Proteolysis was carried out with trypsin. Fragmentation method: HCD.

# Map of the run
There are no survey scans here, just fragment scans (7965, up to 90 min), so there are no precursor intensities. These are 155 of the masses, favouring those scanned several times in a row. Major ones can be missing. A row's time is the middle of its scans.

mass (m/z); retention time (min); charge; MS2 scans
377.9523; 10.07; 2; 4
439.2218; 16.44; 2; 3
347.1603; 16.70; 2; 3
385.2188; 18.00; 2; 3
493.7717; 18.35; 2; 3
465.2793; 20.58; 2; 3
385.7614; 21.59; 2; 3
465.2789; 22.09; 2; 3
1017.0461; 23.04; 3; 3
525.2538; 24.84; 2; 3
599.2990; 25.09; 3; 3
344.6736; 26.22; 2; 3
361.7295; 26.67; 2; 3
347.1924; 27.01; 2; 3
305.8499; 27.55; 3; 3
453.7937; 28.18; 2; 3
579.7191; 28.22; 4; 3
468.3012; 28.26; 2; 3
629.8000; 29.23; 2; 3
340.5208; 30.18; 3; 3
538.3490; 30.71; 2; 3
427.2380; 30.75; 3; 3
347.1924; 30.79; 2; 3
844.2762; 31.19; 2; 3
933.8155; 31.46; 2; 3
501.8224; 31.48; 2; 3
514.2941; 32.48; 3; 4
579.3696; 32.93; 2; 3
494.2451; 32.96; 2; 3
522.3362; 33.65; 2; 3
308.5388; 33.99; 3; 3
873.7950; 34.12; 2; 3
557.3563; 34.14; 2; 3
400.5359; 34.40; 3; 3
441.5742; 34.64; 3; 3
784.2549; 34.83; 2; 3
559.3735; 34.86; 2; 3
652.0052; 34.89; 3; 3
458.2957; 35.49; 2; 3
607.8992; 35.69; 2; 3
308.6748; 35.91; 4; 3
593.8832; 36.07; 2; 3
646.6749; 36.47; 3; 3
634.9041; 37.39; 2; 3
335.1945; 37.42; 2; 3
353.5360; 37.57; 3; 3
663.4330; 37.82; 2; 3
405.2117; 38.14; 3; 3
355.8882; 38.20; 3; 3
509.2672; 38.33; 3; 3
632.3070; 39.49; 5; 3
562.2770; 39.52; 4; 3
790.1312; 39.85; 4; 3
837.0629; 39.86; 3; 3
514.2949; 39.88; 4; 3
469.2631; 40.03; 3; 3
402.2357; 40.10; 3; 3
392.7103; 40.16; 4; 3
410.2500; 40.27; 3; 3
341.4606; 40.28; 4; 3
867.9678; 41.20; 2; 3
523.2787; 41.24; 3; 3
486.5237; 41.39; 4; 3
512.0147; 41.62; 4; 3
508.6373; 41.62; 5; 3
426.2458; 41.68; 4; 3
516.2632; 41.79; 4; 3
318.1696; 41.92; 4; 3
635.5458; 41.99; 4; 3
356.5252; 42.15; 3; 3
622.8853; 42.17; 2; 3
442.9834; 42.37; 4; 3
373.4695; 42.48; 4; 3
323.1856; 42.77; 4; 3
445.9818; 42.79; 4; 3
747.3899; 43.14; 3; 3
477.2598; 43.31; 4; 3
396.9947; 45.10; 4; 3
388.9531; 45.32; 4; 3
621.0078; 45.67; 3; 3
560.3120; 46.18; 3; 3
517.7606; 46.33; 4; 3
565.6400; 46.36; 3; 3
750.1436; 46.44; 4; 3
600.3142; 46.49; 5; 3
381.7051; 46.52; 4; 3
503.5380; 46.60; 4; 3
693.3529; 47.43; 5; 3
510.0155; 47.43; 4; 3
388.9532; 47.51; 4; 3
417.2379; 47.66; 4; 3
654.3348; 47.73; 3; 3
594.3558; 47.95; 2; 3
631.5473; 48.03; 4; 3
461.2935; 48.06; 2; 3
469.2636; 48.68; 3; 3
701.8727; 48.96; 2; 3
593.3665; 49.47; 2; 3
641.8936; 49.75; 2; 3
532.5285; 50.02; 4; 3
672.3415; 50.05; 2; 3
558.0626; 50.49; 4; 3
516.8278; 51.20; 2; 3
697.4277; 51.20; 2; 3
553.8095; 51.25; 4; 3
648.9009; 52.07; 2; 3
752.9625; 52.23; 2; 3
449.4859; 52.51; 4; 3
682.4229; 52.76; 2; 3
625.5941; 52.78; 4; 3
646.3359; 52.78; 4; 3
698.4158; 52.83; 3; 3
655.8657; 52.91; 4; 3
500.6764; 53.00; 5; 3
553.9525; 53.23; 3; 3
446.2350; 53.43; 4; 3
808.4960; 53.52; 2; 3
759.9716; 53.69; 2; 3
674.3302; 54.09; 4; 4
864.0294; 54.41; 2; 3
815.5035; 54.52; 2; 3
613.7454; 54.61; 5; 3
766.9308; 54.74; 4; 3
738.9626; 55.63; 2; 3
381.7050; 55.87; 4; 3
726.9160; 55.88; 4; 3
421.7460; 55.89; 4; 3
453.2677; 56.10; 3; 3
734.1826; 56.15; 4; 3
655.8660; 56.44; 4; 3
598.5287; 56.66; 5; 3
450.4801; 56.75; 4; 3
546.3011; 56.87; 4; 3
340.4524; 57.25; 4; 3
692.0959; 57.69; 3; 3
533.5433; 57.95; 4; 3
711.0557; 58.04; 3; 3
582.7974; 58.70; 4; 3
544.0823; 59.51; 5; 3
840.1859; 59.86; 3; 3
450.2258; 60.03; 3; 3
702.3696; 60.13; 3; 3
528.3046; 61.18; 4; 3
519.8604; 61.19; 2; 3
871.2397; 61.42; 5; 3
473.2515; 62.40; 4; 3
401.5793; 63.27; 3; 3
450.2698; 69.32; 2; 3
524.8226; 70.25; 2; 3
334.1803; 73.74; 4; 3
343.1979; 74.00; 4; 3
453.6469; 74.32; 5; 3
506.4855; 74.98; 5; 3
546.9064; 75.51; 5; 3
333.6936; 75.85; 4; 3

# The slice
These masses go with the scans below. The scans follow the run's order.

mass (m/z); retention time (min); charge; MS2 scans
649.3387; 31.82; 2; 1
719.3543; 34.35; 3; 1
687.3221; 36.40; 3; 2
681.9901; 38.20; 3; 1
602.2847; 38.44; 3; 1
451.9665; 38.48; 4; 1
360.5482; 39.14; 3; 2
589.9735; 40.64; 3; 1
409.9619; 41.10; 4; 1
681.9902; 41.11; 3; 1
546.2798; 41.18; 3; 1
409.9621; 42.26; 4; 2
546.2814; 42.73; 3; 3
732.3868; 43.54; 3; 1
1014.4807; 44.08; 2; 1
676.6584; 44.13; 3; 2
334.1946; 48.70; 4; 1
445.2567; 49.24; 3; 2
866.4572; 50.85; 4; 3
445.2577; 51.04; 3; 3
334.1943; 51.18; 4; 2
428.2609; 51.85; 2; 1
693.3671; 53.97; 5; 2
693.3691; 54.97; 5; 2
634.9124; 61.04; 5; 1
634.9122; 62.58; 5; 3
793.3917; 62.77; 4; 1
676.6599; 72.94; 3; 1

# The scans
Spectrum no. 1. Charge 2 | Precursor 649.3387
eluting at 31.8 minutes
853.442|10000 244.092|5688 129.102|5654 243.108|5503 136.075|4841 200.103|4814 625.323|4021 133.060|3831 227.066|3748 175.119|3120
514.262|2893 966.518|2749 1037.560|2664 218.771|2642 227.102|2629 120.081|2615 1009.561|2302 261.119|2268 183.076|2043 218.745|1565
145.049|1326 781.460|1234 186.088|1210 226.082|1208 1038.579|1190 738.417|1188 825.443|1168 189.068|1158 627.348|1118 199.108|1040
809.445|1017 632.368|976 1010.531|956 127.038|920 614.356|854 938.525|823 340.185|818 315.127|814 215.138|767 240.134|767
Candidates, best first:
1. IDERIPEIAQN 0.99
What each peak is:
y1	133.060
y2	261.119
b4	514.262
b5	627.348
b7	853.442
b8	966.518
b9	1037.560
y2-H2O	243.108
y2-NH3	244.092
y3-NH3	315.127
a7	825.443
a8	938.525
a9	1009.561
internal IPE	340.185

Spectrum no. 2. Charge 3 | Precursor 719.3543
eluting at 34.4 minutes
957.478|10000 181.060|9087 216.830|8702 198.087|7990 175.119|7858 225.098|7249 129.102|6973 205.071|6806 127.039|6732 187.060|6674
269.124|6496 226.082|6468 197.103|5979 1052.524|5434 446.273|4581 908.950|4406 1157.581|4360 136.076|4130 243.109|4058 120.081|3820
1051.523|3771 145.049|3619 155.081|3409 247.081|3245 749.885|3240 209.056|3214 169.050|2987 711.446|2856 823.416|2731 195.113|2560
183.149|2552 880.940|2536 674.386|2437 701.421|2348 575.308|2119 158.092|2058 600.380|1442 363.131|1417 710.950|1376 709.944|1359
Candidates, best first:
1. QNPGNFANRPQEEVESIAR 0.99
What each peak is:
y1	175.119
y4	446.273
y6	674.386
y10	1157.581
y13++	749.885
y14++	823.416
y16++	908.950
y17++	957.478
b2	243.109
y1-NH3	158.092
b2-H2O	225.098
b2-NH3	226.082
internal NPG	269.124
imm F	120.081

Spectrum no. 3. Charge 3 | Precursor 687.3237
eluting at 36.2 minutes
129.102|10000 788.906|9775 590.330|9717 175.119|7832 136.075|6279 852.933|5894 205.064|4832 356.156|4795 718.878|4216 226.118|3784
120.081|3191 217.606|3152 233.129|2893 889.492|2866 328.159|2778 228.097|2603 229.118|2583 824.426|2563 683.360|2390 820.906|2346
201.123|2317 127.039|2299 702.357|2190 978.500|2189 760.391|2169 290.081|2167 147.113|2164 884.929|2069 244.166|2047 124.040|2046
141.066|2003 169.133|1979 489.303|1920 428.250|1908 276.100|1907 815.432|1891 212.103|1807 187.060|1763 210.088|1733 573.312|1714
Candidates, best first:
1. SGM[Oxidation]GAGM[Oxidation]AADLAYIESATRR 0.90
What each peak is:
y1	175.119
y12++	683.360
y13++	718.878
y15++	820.906
y17++	884.929
y5-NH3	573.312
y6-NH3	702.357
y7-NH3	815.432
y8-NH3	978.500
y15-CH4SO++	788.906
y17-CH4SO++	852.933
b3-CH4SO	228.097
b5-CH4SO	356.156
internal M[Oxidation]GA	276.100
imm Y	136.075

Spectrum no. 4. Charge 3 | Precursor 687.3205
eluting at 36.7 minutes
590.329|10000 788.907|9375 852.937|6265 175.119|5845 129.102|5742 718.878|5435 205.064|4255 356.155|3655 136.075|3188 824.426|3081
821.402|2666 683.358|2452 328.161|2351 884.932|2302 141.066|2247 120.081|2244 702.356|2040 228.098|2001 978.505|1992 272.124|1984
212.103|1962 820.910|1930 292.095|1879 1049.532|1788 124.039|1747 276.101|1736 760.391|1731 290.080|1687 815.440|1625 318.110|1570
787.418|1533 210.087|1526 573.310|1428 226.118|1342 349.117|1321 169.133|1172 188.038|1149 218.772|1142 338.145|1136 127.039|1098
The same precursor as scan 3. Shared peaks include scan 3's y1, y12++, y13++, y15++ and y17++.
Candidates, best first:
1. SGM[Oxidation]GAGM[Oxidation]AADLAYIESATRR 0.90
What each peak is:
y1	175.119
y5	590.329
y12++	683.358
y13++	718.878
y15++	820.910
y17++	884.932
b3	292.095
b4	349.117
y5-NH3	573.310
y6-NH3	702.356
y7-NH3	815.440
y8-NH3	978.505
y9-NH3	1049.532
y15-CH4SO++	788.907
y17-CH4SO++	852.937
b3-CH4SO	228.098
b5-CH4SO	356.155
internal M[Oxidation]GA	276.101
imm Y	136.075

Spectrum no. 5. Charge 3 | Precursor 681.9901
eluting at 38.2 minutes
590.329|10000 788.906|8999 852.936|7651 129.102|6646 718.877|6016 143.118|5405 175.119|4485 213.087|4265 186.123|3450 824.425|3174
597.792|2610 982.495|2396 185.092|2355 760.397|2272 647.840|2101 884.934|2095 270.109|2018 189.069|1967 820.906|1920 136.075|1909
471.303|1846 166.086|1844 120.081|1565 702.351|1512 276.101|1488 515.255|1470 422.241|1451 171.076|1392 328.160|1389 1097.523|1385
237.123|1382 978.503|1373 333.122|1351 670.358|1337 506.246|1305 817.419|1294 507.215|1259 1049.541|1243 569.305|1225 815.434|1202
Relative to scan 4, the neutral mass is about 15.99 Da lighter. Recurring here: scan 4's y1, y13++, y15++ and y17++. Shifted by that mass: that scan's b3 to 276.101, b4 to 333.122.
Candidates, best first:
1. SGMGAGM[Oxidation]AADLAYIESATRR 0.90
What each peak is:
y1	175.119
y11++	647.840
y13++	718.877
y15++	820.906
y17++	884.934
b3	276.101
b4	333.122
y6-NH3	702.351
y7-NH3	815.434
y8-NH3	978.503
y9-NH3	1049.541
y15-CH4SO++	788.906
y17-CH4SO++	852.936
imm Y	136.075

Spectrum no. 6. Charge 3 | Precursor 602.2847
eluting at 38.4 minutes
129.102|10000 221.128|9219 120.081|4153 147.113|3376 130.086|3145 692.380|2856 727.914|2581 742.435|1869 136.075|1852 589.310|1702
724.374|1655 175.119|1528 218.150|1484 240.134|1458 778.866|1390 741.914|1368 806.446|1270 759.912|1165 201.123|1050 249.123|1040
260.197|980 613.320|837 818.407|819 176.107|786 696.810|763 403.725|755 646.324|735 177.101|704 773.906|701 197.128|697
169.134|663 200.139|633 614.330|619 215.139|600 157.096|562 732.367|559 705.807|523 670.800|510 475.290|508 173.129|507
Candidates, best first:
1. TFSEDERHQAEEKAK 0.90
What each peak is:
y1	147.113
y2	218.150
y4	475.290
y10++	613.320
y13++	778.866
b2	249.123
y1-H2O	129.102
y1-NH3	130.086
y2-H2O	200.139
y2-NH3	201.123
a2	221.128
imm F	120.081

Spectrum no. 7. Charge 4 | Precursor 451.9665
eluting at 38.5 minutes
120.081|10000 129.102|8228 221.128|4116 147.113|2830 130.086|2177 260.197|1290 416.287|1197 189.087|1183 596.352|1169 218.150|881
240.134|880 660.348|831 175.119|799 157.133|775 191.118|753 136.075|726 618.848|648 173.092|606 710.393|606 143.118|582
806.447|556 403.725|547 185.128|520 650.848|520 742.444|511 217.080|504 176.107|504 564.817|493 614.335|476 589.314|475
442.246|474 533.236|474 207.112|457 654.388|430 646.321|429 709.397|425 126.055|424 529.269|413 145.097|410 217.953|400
Candidates, best first:
1. TFSEDERHQAEEKAK 0.60
2. another sequence or form 0.40
What each peak is:
y1	147.113
y2	218.150
y1-H2O	129.102
y1-NH3	130.086
a2	221.128
internal SE-CO	189.087
internal SE	217.080
imm F	120.081

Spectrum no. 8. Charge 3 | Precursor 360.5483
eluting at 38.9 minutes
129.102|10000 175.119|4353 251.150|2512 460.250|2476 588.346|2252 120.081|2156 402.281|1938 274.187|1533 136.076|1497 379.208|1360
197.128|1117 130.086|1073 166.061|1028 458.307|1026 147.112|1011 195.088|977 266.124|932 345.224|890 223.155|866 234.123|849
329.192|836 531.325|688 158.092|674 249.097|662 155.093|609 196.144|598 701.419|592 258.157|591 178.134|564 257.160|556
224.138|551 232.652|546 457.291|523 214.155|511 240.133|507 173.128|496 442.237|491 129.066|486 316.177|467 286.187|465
Candidates, best first:
1. LHQIGEVRK 0.99
What each peak is:
y1	147.112
y3	402.281
y4	531.325
y5	588.346
b2	251.150
b3	379.208
y1-H2O	129.102
y1-NH3	130.086
y2-NH3	286.187
y4-H2O++	257.160
a2	223.155
internal GEVR	442.237

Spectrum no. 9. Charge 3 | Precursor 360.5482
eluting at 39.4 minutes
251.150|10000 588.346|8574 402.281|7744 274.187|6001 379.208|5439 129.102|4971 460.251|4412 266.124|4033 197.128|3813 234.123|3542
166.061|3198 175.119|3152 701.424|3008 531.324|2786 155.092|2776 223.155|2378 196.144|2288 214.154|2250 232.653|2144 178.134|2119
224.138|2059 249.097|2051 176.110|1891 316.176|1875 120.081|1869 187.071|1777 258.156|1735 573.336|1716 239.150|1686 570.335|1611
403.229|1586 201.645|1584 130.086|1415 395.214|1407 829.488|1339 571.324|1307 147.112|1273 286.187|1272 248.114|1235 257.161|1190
The same precursor as scan 8. The peaks in common include scan 8's b2, b3, y1, y3, y4 and y5.
Candidates, best first:
1. LHQIGEVRK 0.99
What each peak is:
y1	147.112
y3	402.281
y3++	201.645
y4	531.324
y5	588.346
y6	701.424
y7	829.488
b2	251.150
b3	379.208
y1-H2O	129.102
y1-NH3	130.086
y2-NH3	286.187
y4-H2O++	257.161
y5-H2O	570.335
y5-NH3	571.324
a2	223.155
internal GE	187.071
internal HQ	266.124

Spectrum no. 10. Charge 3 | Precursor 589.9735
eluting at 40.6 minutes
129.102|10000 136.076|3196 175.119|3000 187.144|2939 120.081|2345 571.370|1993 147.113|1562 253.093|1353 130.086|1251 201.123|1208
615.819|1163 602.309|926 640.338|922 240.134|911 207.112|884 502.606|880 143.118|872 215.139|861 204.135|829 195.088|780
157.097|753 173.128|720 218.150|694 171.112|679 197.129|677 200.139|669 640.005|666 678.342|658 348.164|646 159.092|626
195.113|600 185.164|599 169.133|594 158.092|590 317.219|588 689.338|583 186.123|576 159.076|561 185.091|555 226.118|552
Candidates, best first:
1. KGITFETDTDTEIVAK 0.90
What each peak is:
y1	147.113
y2	218.150
y3	317.219
b2	186.123
y1-H2O	129.102
y1-NH3	130.086
y2-H2O	200.139
y2-NH3	201.123
imm F	120.081

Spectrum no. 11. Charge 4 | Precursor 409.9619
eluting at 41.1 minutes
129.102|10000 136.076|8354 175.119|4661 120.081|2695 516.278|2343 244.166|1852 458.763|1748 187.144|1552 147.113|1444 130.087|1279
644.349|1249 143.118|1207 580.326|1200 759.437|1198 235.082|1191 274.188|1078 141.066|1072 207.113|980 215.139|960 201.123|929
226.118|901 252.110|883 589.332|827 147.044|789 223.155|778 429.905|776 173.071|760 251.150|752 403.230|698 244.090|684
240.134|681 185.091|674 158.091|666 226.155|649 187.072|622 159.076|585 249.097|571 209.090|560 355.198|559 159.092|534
Candidates, best first:
1. YADGAKDITRELER 0.90
What each peak is:
y1	175.119
y7++	458.763
y8++	516.278
y9++	580.326
y11++	644.349
y11+++	429.905
y1-NH3	158.091
a2	207.113
imm Y	136.076

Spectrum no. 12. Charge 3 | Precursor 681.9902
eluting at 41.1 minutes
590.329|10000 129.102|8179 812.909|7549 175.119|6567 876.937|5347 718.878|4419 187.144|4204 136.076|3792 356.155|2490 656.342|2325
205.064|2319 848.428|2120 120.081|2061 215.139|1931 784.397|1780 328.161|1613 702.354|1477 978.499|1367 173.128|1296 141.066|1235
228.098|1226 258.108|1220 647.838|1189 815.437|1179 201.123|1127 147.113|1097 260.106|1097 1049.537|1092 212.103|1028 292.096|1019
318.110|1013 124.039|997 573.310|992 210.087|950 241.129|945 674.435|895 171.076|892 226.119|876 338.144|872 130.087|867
The same precursor as scan 5, but 3 min later. A modification may sit on another residue here, which would move the fragments between the two sites. The peaks in common include that scan's y1, y11++ and y13++.
Candidates, best first:
1. SGM[Oxidation]GAGMAADLAYIESATRR 0.90
What each peak is:
y1	175.119
y11++	647.838
y13++	718.878
y14++	784.397
y15++	812.909
y16++	848.428
y17++	876.937
b3	292.096
y5-NH3	573.310
y6-NH3	702.354
y7-NH3	815.437
y8-NH3	978.499
y9-NH3	1049.537
b3-CH4SO	228.098
b5-CH4SO	356.155
internal GM[Oxidation]	205.064
internal AAD	258.108
internal AGM	260.106
imm Y	136.076

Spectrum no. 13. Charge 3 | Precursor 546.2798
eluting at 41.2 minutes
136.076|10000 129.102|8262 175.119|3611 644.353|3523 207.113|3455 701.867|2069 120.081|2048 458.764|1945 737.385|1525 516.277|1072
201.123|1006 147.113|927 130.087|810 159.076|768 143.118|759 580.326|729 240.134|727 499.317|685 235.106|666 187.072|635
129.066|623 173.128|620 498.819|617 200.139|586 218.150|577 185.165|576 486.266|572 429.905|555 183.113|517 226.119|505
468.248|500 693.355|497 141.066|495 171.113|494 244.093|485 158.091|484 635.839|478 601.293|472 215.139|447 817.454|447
The same neutral mass as scan 11, in a different charge state and at about the same time. The peaks in common include that scan's y1, y7++, y8++, y9++, y11++ and y11+++.
Candidates, best first:
1. YADGAKDITRELER 0.99
What each peak is:
y1	175.119
y7++	458.764
y8++	516.277
y9++	580.326
y11++	644.353
y11+++	429.905
y12++	701.867
y12+++	468.248
y13++	737.385
b2	235.106
y1-NH3	158.091
y11-NH3++	635.839
y12-NH3++	693.355
a2	207.113
internal GA	129.066
internal AD-CO	159.076
internal AD	187.072
internal AK	200.139
internal IT	215.139
internal ADG	244.093
internal DITR	486.266
imm Y	136.076

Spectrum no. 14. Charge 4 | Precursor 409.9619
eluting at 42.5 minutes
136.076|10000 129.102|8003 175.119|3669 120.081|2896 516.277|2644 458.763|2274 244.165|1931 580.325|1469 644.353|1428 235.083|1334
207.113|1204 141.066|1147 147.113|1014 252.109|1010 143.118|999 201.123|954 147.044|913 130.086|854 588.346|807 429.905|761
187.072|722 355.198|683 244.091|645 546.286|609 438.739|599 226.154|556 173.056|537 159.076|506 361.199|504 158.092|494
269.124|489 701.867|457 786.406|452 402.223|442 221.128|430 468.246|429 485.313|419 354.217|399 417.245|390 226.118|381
The same precursor as scan 11. The peaks in common include that scan's y1, y7++, y8++, y9++, y11++ and y11+++.
Candidates, best first:
1. YADGAKDITRELER 0.99
What each peak is:
y1	175.119
y3	417.245
y4	546.286
y6++	402.223
y7++	458.763
y8++	516.277
y9++	580.325
y11++	644.353
y11+++	429.905
y12++	701.867
y12+++	468.246
y1-NH3	158.092
y6-NH3	786.406
a2	207.113
internal AD-CO	159.076
internal DG	173.056
internal AD	187.072
internal ADG	244.091
imm Y	136.076

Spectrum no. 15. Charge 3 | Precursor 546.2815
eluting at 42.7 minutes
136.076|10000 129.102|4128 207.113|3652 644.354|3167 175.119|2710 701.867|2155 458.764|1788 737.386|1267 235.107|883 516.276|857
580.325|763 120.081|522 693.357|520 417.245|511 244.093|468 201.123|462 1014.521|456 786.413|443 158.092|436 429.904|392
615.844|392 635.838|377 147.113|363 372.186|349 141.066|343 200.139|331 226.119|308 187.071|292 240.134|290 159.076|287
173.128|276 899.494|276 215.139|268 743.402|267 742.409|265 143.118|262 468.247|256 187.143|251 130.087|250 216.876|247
The same neutral mass as scan 11, at another charge, but 2 min later. Shared peaks include that scan's y1, y7++, y8++, y9++, y11++ and y11+++.
Candidates, best first:
1. YADGAKDITRELER 0.99
What each peak is:
y1	175.119
y3	417.245
y7++	458.764
y8++	516.276
y9++	580.325
y10++	615.844
y11++	644.354
y11+++	429.904
y12++	701.867
y12+++	468.247
y13++	737.386
b2	235.107
y1-NH3	158.092
y6-NH3	786.413
y7-NH3	899.494
y8-NH3	1014.521
y11-NH3++	635.838
y12-NH3++	693.357
a2	207.113
internal AD-CO	159.076
internal AD	187.071
internal IT-CO	187.143
internal AK	200.139
internal IT	215.139
internal ADG	244.093
internal DGAK	372.186
imm Y	136.076

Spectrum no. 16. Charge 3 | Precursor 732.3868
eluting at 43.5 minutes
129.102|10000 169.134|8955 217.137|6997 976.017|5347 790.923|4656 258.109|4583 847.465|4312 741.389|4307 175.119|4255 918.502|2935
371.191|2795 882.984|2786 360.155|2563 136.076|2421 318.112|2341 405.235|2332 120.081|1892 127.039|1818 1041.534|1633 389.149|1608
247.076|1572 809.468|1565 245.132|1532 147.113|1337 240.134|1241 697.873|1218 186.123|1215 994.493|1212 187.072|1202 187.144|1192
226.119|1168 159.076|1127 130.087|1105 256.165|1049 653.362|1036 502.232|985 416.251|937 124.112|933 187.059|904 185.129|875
Candidates, best first:
1. IMDAALVSAAQLSDRYITTR 0.99
What each peak is:
y1	175.119
y5	653.362
y6	809.468
y6++	405.235
y12++	697.873
y13++	741.389
y14++	790.923
y15++	847.465
y16++	882.984
y17++	918.502
y18++	976.017
y19++	1041.534
b2	245.132
b3	360.155
b5	502.232
y8-NH3	994.493
a2	217.137
internal SA	159.076
internal AL	185.129
internal DA	187.072
internal MD	247.076
internal AAL	256.165
internal DAA	258.109
internal MDA	318.112
internal DAAL	371.191
internal MDAA	389.149
imm Y	136.076

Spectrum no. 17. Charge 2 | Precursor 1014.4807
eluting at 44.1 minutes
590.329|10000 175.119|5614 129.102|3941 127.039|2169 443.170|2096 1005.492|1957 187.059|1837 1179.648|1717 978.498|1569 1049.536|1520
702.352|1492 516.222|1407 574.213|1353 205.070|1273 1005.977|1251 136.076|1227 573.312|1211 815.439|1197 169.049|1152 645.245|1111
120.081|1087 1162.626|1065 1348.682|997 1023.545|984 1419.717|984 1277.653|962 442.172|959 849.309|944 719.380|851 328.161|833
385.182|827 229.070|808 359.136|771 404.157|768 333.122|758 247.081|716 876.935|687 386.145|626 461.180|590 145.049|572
Compared with scan 5, the neutral mass is about 16.00 Da lighter. Shared peaks include that scan's b4 and y1. Shifted by that mass, divided by the ion's charge: scan 5's y17++ to 876.935.
Candidates, best first:
1. SGMGAGMAADLAYIESATRR 0.90
What each peak is:
y1	175.119
y5	590.329
y6	719.380
y10	1179.648
y17++	876.935
b4	333.122
b5	404.157
b6	461.180
b10	849.309
y5-NH3	573.312
y6-NH3	702.352
y7-NH3	815.439
y8-NH3	978.498
y9-NH3	1049.536
y10-NH3	1162.626
y11-NH3	1277.653
y12-NH3	1348.682
y13-NH3	1419.717
b5-H2O	386.145
b6-H2O	443.170
b7-H2O	574.213
b8-H2O	645.245
prec-H2O++	1005.492
prec-NH3++	1005.977
imm Y	136.076

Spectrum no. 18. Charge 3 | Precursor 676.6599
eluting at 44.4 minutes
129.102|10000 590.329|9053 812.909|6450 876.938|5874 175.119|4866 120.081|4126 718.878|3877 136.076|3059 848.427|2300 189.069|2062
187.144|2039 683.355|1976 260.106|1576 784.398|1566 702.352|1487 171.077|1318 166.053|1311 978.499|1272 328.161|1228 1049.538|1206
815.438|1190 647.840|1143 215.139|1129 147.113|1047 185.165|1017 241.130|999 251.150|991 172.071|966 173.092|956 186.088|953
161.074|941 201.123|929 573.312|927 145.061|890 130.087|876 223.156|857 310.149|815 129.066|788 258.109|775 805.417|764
Compared with scan 5, this peptide measures about 15.99 Da lighter. The peaks in common include scan 5's y1, y11++ and y13++. Moved by the same mass, divided by the ion's charge: that scan's y15++ to 812.909, y17++ to 876.938.
Candidates, best first:
1. SGMGAGMAADLAYIESATRR 0.99
What each peak is:
y1	175.119
y11++	647.840
y12++	683.355
y13++	718.878
y14++	784.398
y15++	812.909
y16++	848.427
y17++	876.938
b2	145.061
y5-NH3	573.312
y6-NH3	702.352
y7-NH3	815.438
y8-NH3	978.499
y9-NH3	1049.538
internal GA	129.066
internal GM-CO	161.074
internal AT	173.092
internal GAG	186.088
internal GM	189.069
internal AAD	258.109
internal MGA	260.106
imm Y	136.076

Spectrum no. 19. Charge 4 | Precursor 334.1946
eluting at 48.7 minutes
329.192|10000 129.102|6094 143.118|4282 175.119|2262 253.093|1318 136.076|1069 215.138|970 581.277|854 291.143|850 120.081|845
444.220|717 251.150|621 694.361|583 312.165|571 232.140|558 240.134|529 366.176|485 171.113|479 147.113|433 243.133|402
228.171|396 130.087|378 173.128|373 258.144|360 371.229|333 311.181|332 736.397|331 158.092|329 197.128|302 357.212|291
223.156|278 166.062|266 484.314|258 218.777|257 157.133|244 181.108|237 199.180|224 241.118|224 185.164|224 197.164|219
Candidates, best first:
1. GLVKEIIHDPGR 0.99
What each peak is:
y1	175.119
y2	232.140
y3	329.192
y4	444.220
y5	581.277
y5++	291.143
y6	694.361
b2	171.113
y1-NH3	158.092
y3-H2O	311.181
y3-NH3	312.165
a2	143.118
internal EI-CO	215.138
internal IH-CO	223.156
internal VK	228.171
internal KE-H2O	240.134
internal EI	243.133
internal IH	251.150
internal HD	253.093
internal KE	258.144
internal VKE	357.212
internal IHD	366.176
internal KEI	371.229
internal KEII	484.314

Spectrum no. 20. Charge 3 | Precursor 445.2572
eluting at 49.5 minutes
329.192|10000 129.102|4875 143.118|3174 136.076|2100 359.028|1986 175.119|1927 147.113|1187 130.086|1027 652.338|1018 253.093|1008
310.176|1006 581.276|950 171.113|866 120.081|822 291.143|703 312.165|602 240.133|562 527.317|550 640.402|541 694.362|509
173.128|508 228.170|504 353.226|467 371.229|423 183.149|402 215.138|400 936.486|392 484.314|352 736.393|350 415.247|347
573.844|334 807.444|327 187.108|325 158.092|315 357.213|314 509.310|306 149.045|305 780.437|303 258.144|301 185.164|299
The same neutral mass as scan 19, in a different charge state. Recurring here: scan 19's b2, y1, y3, y5, y5++ and y6.
Candidates, best first:
1. GLVKEIIHDPGR 0.99
What each peak is:
y1	175.119
y3	329.192
y5	581.276
y5++	291.143
y6	694.362
y7	807.444
y8	936.486
b2	171.113
b5	527.317
b6	640.402
y1-NH3	158.092
y3-NH3	312.165
b5-H2O	509.310
a2	143.118
internal VK	228.170
internal KE-H2O	240.133
internal HD	253.093
internal KE	258.144
internal VKE	357.213
internal KEI	371.229
internal KEII	484.314

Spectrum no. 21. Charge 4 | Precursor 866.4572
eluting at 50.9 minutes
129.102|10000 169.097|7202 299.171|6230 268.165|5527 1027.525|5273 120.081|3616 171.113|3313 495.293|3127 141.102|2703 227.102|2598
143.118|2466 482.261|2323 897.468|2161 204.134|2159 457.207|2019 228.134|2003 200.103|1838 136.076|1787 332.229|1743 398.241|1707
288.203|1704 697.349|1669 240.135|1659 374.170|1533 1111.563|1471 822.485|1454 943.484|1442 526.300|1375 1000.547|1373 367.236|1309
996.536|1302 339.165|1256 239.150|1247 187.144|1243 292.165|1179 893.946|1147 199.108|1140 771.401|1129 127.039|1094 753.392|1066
Candidates, best first:
1. VAQVQKPAPEFTLPAVVDGEFKDVSLSDYKGK 0.90
What each peak is:
y2	204.134
y3	332.229
y4	495.293
y6	697.349
y8	897.468
y9	996.536
y10	1111.563
y16++	893.946
y17++	943.484
y19++	1027.525
b2	171.113
b3	299.171
b4	398.241
b5	526.300
b8	822.485
y1-H2O	129.102
a2	143.118
internal PA-CO	141.102
internal PA	169.097
internal PE-CO	199.108
internal AQ	200.103
internal PE	227.102
internal QV	228.134
internal PAV	268.165
internal YK	292.165
internal PAVV	367.236
internal PEF	374.170
internal PAVVD	482.261
imm F	120.081
imm Y	136.076

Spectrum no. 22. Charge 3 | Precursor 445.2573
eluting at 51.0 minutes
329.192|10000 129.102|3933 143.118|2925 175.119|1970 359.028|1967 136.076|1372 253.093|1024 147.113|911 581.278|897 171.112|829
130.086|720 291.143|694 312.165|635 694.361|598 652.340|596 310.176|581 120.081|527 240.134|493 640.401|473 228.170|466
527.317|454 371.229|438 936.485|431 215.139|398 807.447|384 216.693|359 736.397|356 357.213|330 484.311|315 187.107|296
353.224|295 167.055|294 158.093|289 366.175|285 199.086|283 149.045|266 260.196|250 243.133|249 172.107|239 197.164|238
Same precursor as scan 20, but 2 min later. The peaks in common include that scan's b6, y1, y3, y5, y5++, y6, y7 and y8.
Candidates, best first:
1. GLVKEIIHDPGR 0.99
What each peak is:
y1	175.119
y3	329.192
y5	581.278
y5++	291.143
y6	694.361
y7	807.447
y8	936.485
b2	171.112
b5	527.317
b6	640.401
y1-NH3	158.093
y3-NH3	312.165
a2	143.118
internal EI-CO	215.139
internal VK	228.170
internal EI	243.133
internal HD	253.093
internal VKE	357.213
internal IHD	366.175
internal KEI	371.229
internal KEII	484.311

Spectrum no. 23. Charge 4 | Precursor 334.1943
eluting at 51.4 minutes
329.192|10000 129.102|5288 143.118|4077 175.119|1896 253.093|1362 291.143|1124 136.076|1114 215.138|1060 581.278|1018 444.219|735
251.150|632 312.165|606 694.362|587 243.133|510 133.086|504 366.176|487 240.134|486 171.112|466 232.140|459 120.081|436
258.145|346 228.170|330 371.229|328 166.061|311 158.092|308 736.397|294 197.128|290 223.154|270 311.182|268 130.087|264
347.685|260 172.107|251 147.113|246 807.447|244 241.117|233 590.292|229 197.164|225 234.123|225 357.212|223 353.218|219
The same precursor as scan 19, but 3 min later. Recurring here: scan 19's b2, y1, y2, y3, y4, y5, y5++ and y6.
Candidates, best first:
1. GLVKEIIHDPGR 0.99
What each peak is:
y1	175.119
y2	232.140
y3	329.192
y4	444.219
y5	581.278
y5++	291.143
y6	694.362
y6++	347.685
y7	807.447
b2	171.112
y1-NH3	158.092
y3-H2O	311.182
y3-NH3	312.165
a2	143.118
internal EI-CO	215.138
internal IH-CO	223.154
internal VK	228.170
internal KE-H2O	240.134
internal EI	243.133
internal IH	251.150
internal HD	253.093
internal KE	258.145
internal KEI-H2O	353.218
internal VKE	357.212
internal IHD	366.176
internal KEI	371.229

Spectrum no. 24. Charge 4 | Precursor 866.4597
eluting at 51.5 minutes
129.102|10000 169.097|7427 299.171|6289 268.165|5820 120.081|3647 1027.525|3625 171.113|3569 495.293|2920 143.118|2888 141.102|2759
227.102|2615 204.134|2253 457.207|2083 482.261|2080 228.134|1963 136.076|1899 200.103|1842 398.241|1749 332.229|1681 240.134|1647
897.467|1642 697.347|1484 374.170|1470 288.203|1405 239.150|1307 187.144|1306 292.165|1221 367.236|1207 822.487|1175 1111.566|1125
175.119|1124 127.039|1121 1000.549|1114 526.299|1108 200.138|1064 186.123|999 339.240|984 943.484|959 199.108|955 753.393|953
Same precursor as scan 21. Shared peaks include scan 21's y2, y3, y4, y6, y8, y10, y17++ and y19++.
Candidates, best first:
1. VAQVQKPAPEFTLPAVVDGEFKDVSLSDYKGK 0.90
What each peak is:
y2	204.134
y3	332.229
y4	495.293
y6	697.347
y8	897.467
y10	1111.566
y17++	943.484
y19++	1027.525
b2	171.113
b3	299.171
b4	398.241
b5	526.299
b8	822.487
y1-H2O	129.102
y2-H2O	186.123
a2	143.118
internal PA-CO	141.102
internal PA	169.097
internal PE-CO	199.108
internal AQ	200.103
internal QV-CO	200.138
internal PE	227.102
internal QV	228.134
internal PAV	268.165
internal YK	292.165
internal PAVV	367.236
internal PEF	374.170
internal PAVVD	482.261
imm F	120.081
imm Y	136.076

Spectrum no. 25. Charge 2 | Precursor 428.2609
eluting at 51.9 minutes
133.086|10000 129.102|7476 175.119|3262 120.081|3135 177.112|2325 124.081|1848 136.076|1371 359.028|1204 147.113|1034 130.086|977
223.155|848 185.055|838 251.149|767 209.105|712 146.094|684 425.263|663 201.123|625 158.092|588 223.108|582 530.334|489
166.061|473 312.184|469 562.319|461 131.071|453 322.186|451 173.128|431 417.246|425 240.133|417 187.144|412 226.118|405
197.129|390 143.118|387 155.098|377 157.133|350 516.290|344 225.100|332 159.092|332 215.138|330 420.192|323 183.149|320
Candidates, best first: no peptide assigned

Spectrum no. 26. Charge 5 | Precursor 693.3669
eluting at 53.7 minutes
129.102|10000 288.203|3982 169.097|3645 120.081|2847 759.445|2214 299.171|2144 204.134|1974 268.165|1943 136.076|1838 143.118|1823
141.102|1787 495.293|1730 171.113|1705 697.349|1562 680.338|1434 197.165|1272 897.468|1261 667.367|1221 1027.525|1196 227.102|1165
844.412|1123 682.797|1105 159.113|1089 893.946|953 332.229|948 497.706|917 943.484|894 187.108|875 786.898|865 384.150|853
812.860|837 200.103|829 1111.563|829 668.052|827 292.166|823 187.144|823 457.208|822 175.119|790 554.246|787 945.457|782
The same neutral mass as scan 21, in a different charge state, but 3 min later. The peaks in common include scan 21's y3, y4, y6, y8, y10, y16++, y17++ and y19++.
Candidates, best first:
1. VAQVQKPAPEFTLPAVVDGEFKDVSLSDYKGK 0.90
What each peak is:
y2	204.134
y3	332.229
y4	495.293
y6	697.349
y8	897.468
y10	1111.563
y14++	786.898
y15++	844.412
y16++	893.946
y17++	943.484
y19++	1027.525
b2	171.113
b3	299.171
y1-H2O	129.102
y2-NH3	187.108
a2	143.118
internal PA-CO	141.102
internal PA	169.097
internal AQ	200.103
internal PE	227.102
internal PAV	268.165
internal YK	292.166
imm F	120.081
imm Y	136.076

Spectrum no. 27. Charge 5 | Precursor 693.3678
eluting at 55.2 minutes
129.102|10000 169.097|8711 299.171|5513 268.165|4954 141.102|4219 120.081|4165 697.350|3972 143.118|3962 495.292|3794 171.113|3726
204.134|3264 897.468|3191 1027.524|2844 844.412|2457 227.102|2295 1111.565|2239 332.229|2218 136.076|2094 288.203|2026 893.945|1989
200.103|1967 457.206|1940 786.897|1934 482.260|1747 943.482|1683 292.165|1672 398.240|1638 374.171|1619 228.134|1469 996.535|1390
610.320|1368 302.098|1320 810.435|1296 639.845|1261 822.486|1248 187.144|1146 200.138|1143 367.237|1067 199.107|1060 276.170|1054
The same neutral mass as scan 21, at another charge, but 4 min later. The peaks in common include scan 21's y4, y6, y8, y9, y10, y16++, y17++ and y19++.
Candidates, best first:
1. VAQVQKPAPEFTLPAVVDGEFKDVSLSDYKGK 0.99
What each peak is:
y2	204.134
y3	332.229
y4	495.292
y5	610.320
y6	697.350
y7	810.435
y8	897.468
y9	996.535
y10	1111.565
y14++	786.897
y15++	844.412
y16++	893.945
y17++	943.482
y19++	1027.524
b2	171.113
b3	299.171
b4	398.240
b8	822.486
y1-H2O	129.102
b12-H2O++	639.845
a2	143.118
internal PA-CO	141.102
internal PA	169.097
internal PE-CO	199.107
internal AQ	200.103
internal QV-CO	200.138
internal PE	227.102
internal QV	228.134
internal PAV	268.165
internal FK	276.170
internal YK	292.165
internal DGE	302.098
internal PAVV	367.237
internal PEF	374.171
internal PAVVD	482.260
imm F	120.081
imm Y	136.076

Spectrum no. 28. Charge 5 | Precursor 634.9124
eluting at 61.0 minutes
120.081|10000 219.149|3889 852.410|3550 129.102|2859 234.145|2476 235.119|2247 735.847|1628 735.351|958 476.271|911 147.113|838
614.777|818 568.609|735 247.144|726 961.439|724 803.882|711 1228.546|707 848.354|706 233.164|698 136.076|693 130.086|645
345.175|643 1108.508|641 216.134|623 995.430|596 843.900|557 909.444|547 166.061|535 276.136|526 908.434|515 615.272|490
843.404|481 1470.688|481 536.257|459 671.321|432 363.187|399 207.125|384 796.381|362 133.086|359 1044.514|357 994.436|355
Candidates, best first:
1. VFGAM[Oxidation]KGASDGGIFIPHSGNRFPGYDIESK 0.90
What each peak is:
y1	147.113
y2	234.145
y3	363.187
y4	476.271
y8	908.434
y13++	735.351
y14++	803.882
y14+++	536.257
y15++	852.410
y15+++	568.609
b2	247.144
y1-H2O	129.102
y1-NH3	130.086
y2-H2O	216.134
y3-H2O	345.175
y15-H2O++	843.404
y15-NH3++	843.900
a2	219.149
internal PH-CO	207.125
internal PH	235.119
internal M[Oxidation]K	276.136
imm F	120.081
imm Y	136.076
y13++ iso1	735.847
y8 iso1	909.444

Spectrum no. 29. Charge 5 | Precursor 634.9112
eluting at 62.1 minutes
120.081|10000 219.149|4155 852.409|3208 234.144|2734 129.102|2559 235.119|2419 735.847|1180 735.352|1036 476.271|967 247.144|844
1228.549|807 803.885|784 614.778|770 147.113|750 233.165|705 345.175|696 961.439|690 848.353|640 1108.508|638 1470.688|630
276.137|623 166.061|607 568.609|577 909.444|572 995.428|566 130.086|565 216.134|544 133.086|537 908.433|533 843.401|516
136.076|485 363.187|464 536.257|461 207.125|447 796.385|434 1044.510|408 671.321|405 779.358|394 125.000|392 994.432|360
Same precursor as scan 28. Recurring here: that scan's y3, y4, y8, y13++, y14++, y14+++, y15++ and y15+++.
Candidates, best first:
1. VFGAM[Oxidation]KGASDGGIFIPHSGNRFPGYDIESK 0.90
What each peak is:
y1	147.113
y2	234.144
y3	363.187
y4	476.271
y8	908.433
y13++	735.352
y14++	803.885
y14+++	536.257
y15++	852.409
y15+++	568.609
b2	247.144
y1-H2O	129.102
y1-NH3	130.086
y2-H2O	216.134
y3-H2O	345.175
y15-H2O++	843.401
a2	219.149
internal PH-CO	207.125
internal PH	235.119
internal M[Oxidation]K	276.137
imm F	120.081
imm Y	136.076
y8 iso1	909.444

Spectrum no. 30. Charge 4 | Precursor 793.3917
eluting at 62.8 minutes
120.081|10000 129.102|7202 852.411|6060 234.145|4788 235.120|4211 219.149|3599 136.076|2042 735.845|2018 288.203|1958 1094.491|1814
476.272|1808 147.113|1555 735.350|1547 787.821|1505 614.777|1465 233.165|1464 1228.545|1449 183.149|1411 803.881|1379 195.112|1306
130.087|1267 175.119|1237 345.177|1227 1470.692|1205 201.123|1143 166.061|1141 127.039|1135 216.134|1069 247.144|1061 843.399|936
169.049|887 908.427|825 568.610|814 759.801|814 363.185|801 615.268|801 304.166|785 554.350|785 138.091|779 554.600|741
Same neutral mass as scan 28, in a different charge state, but 2 min later. The peaks in common include that scan's y2, y3, y4, y8, y13++, y14++, y15++ and y15+++.
Candidates, best first:
1. VFGAM[Oxidation]KGASDGGIFIPHSGNRFPGYDIESK 0.90
What each peak is:
y1	147.113
y2	234.145
y3	363.185
y4	476.272
y8	908.427
y13++	735.350
y14++	803.881
y15++	852.411
y15+++	568.610
b2	247.144
b3	304.166
b12	1094.491
y1-H2O	129.102
y1-NH3	130.087
y2-H2O	216.134
y3-H2O	345.177
y15-H2O++	843.399
a2	219.149
internal PH	235.120
imm F	120.081
imm Y	136.076
y13++ iso1	735.845

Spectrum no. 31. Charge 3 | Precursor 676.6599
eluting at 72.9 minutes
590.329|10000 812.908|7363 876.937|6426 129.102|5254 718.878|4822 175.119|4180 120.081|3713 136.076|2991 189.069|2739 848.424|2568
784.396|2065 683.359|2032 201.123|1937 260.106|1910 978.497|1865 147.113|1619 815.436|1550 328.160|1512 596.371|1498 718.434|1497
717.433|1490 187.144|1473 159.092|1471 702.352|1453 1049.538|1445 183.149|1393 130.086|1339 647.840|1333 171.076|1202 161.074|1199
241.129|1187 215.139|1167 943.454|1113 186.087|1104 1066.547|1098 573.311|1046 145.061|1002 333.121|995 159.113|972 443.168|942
The same precursor as scan 18, but 29 min later. Recurring here: that scan's y1, y11++, y12++, y13++, y14++, y15++, y16++ and y17++.
Candidates, best first:
1. SGMGAGMAADLAYIESATRR 0.99
What each peak is:
y1	175.119
y11++	647.840
y12++	683.359
y13++	718.878
y14++	784.396
y15++	812.908
y16++	848.424
y17++	876.937
b2	145.061
b4	333.121
y5-NH3	573.311
y6-NH3	702.352
y7-NH3	815.436
y8-NH3	978.497
y9-NH3	1049.538
b6-H2O	443.168
internal GM-CO	161.074
internal GAG	186.087
internal GM	189.069
internal MGA	260.106
imm Y	136.076

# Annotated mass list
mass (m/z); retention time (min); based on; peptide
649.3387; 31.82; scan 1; IDERIPEIAQN
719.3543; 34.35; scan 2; QNPGNFANRPQEEVESIAR
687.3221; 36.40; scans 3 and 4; SGM[Oxidation]GAGM[Oxidation]AADLAYIESATRR
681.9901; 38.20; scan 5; SGMGAGM[Oxidation]AADLAYIESATRR
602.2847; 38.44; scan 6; TFSEDERHQAEEKAK
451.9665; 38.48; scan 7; TFSEDERHQAEEKAK (uncertain)
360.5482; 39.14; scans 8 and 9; LHQIGEVRK
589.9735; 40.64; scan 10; KGITFETDTDTEIVAK
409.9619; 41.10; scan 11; YADGAKDITRELER
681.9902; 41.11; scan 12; SGM[Oxidation]GAGMAADLAYIESATRR
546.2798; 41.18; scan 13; YADGAKDITRELER
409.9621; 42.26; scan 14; YADGAKDITRELER
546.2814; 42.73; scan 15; YADGAKDITRELER
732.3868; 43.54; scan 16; IMDAALVSAAQLSDRYITTR
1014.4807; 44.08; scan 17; SGMGAGMAADLAYIESATRR
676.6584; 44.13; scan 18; SGMGAGMAADLAYIESATRR
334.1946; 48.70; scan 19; GLVKEIIHDPGR
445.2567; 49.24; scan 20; GLVKEIIHDPGR
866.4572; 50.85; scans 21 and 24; VAQVQKPAPEFTLPAVVDGEFKDVSLSDYKGK
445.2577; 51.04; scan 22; GLVKEIIHDPGR
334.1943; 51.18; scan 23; GLVKEIIHDPGR
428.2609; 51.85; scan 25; unlabelled
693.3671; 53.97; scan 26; VAQVQKPAPEFTLPAVVDGEFKDVSLSDYKGK
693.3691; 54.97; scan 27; VAQVQKPAPEFTLPAVVDGEFKDVSLSDYKGK
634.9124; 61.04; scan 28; VFGAM[Oxidation]KGASDGGIFIPHSGNRFPGYDIESK
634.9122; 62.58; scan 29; VFGAM[Oxidation]KGASDGGIFIPHSGNRFPGYDIESK
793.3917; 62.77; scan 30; VFGAM[Oxidation]KGASDGGIFIPHSGNRFPGYDIESK
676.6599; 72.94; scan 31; SGMGAGMAADLAYIESATRR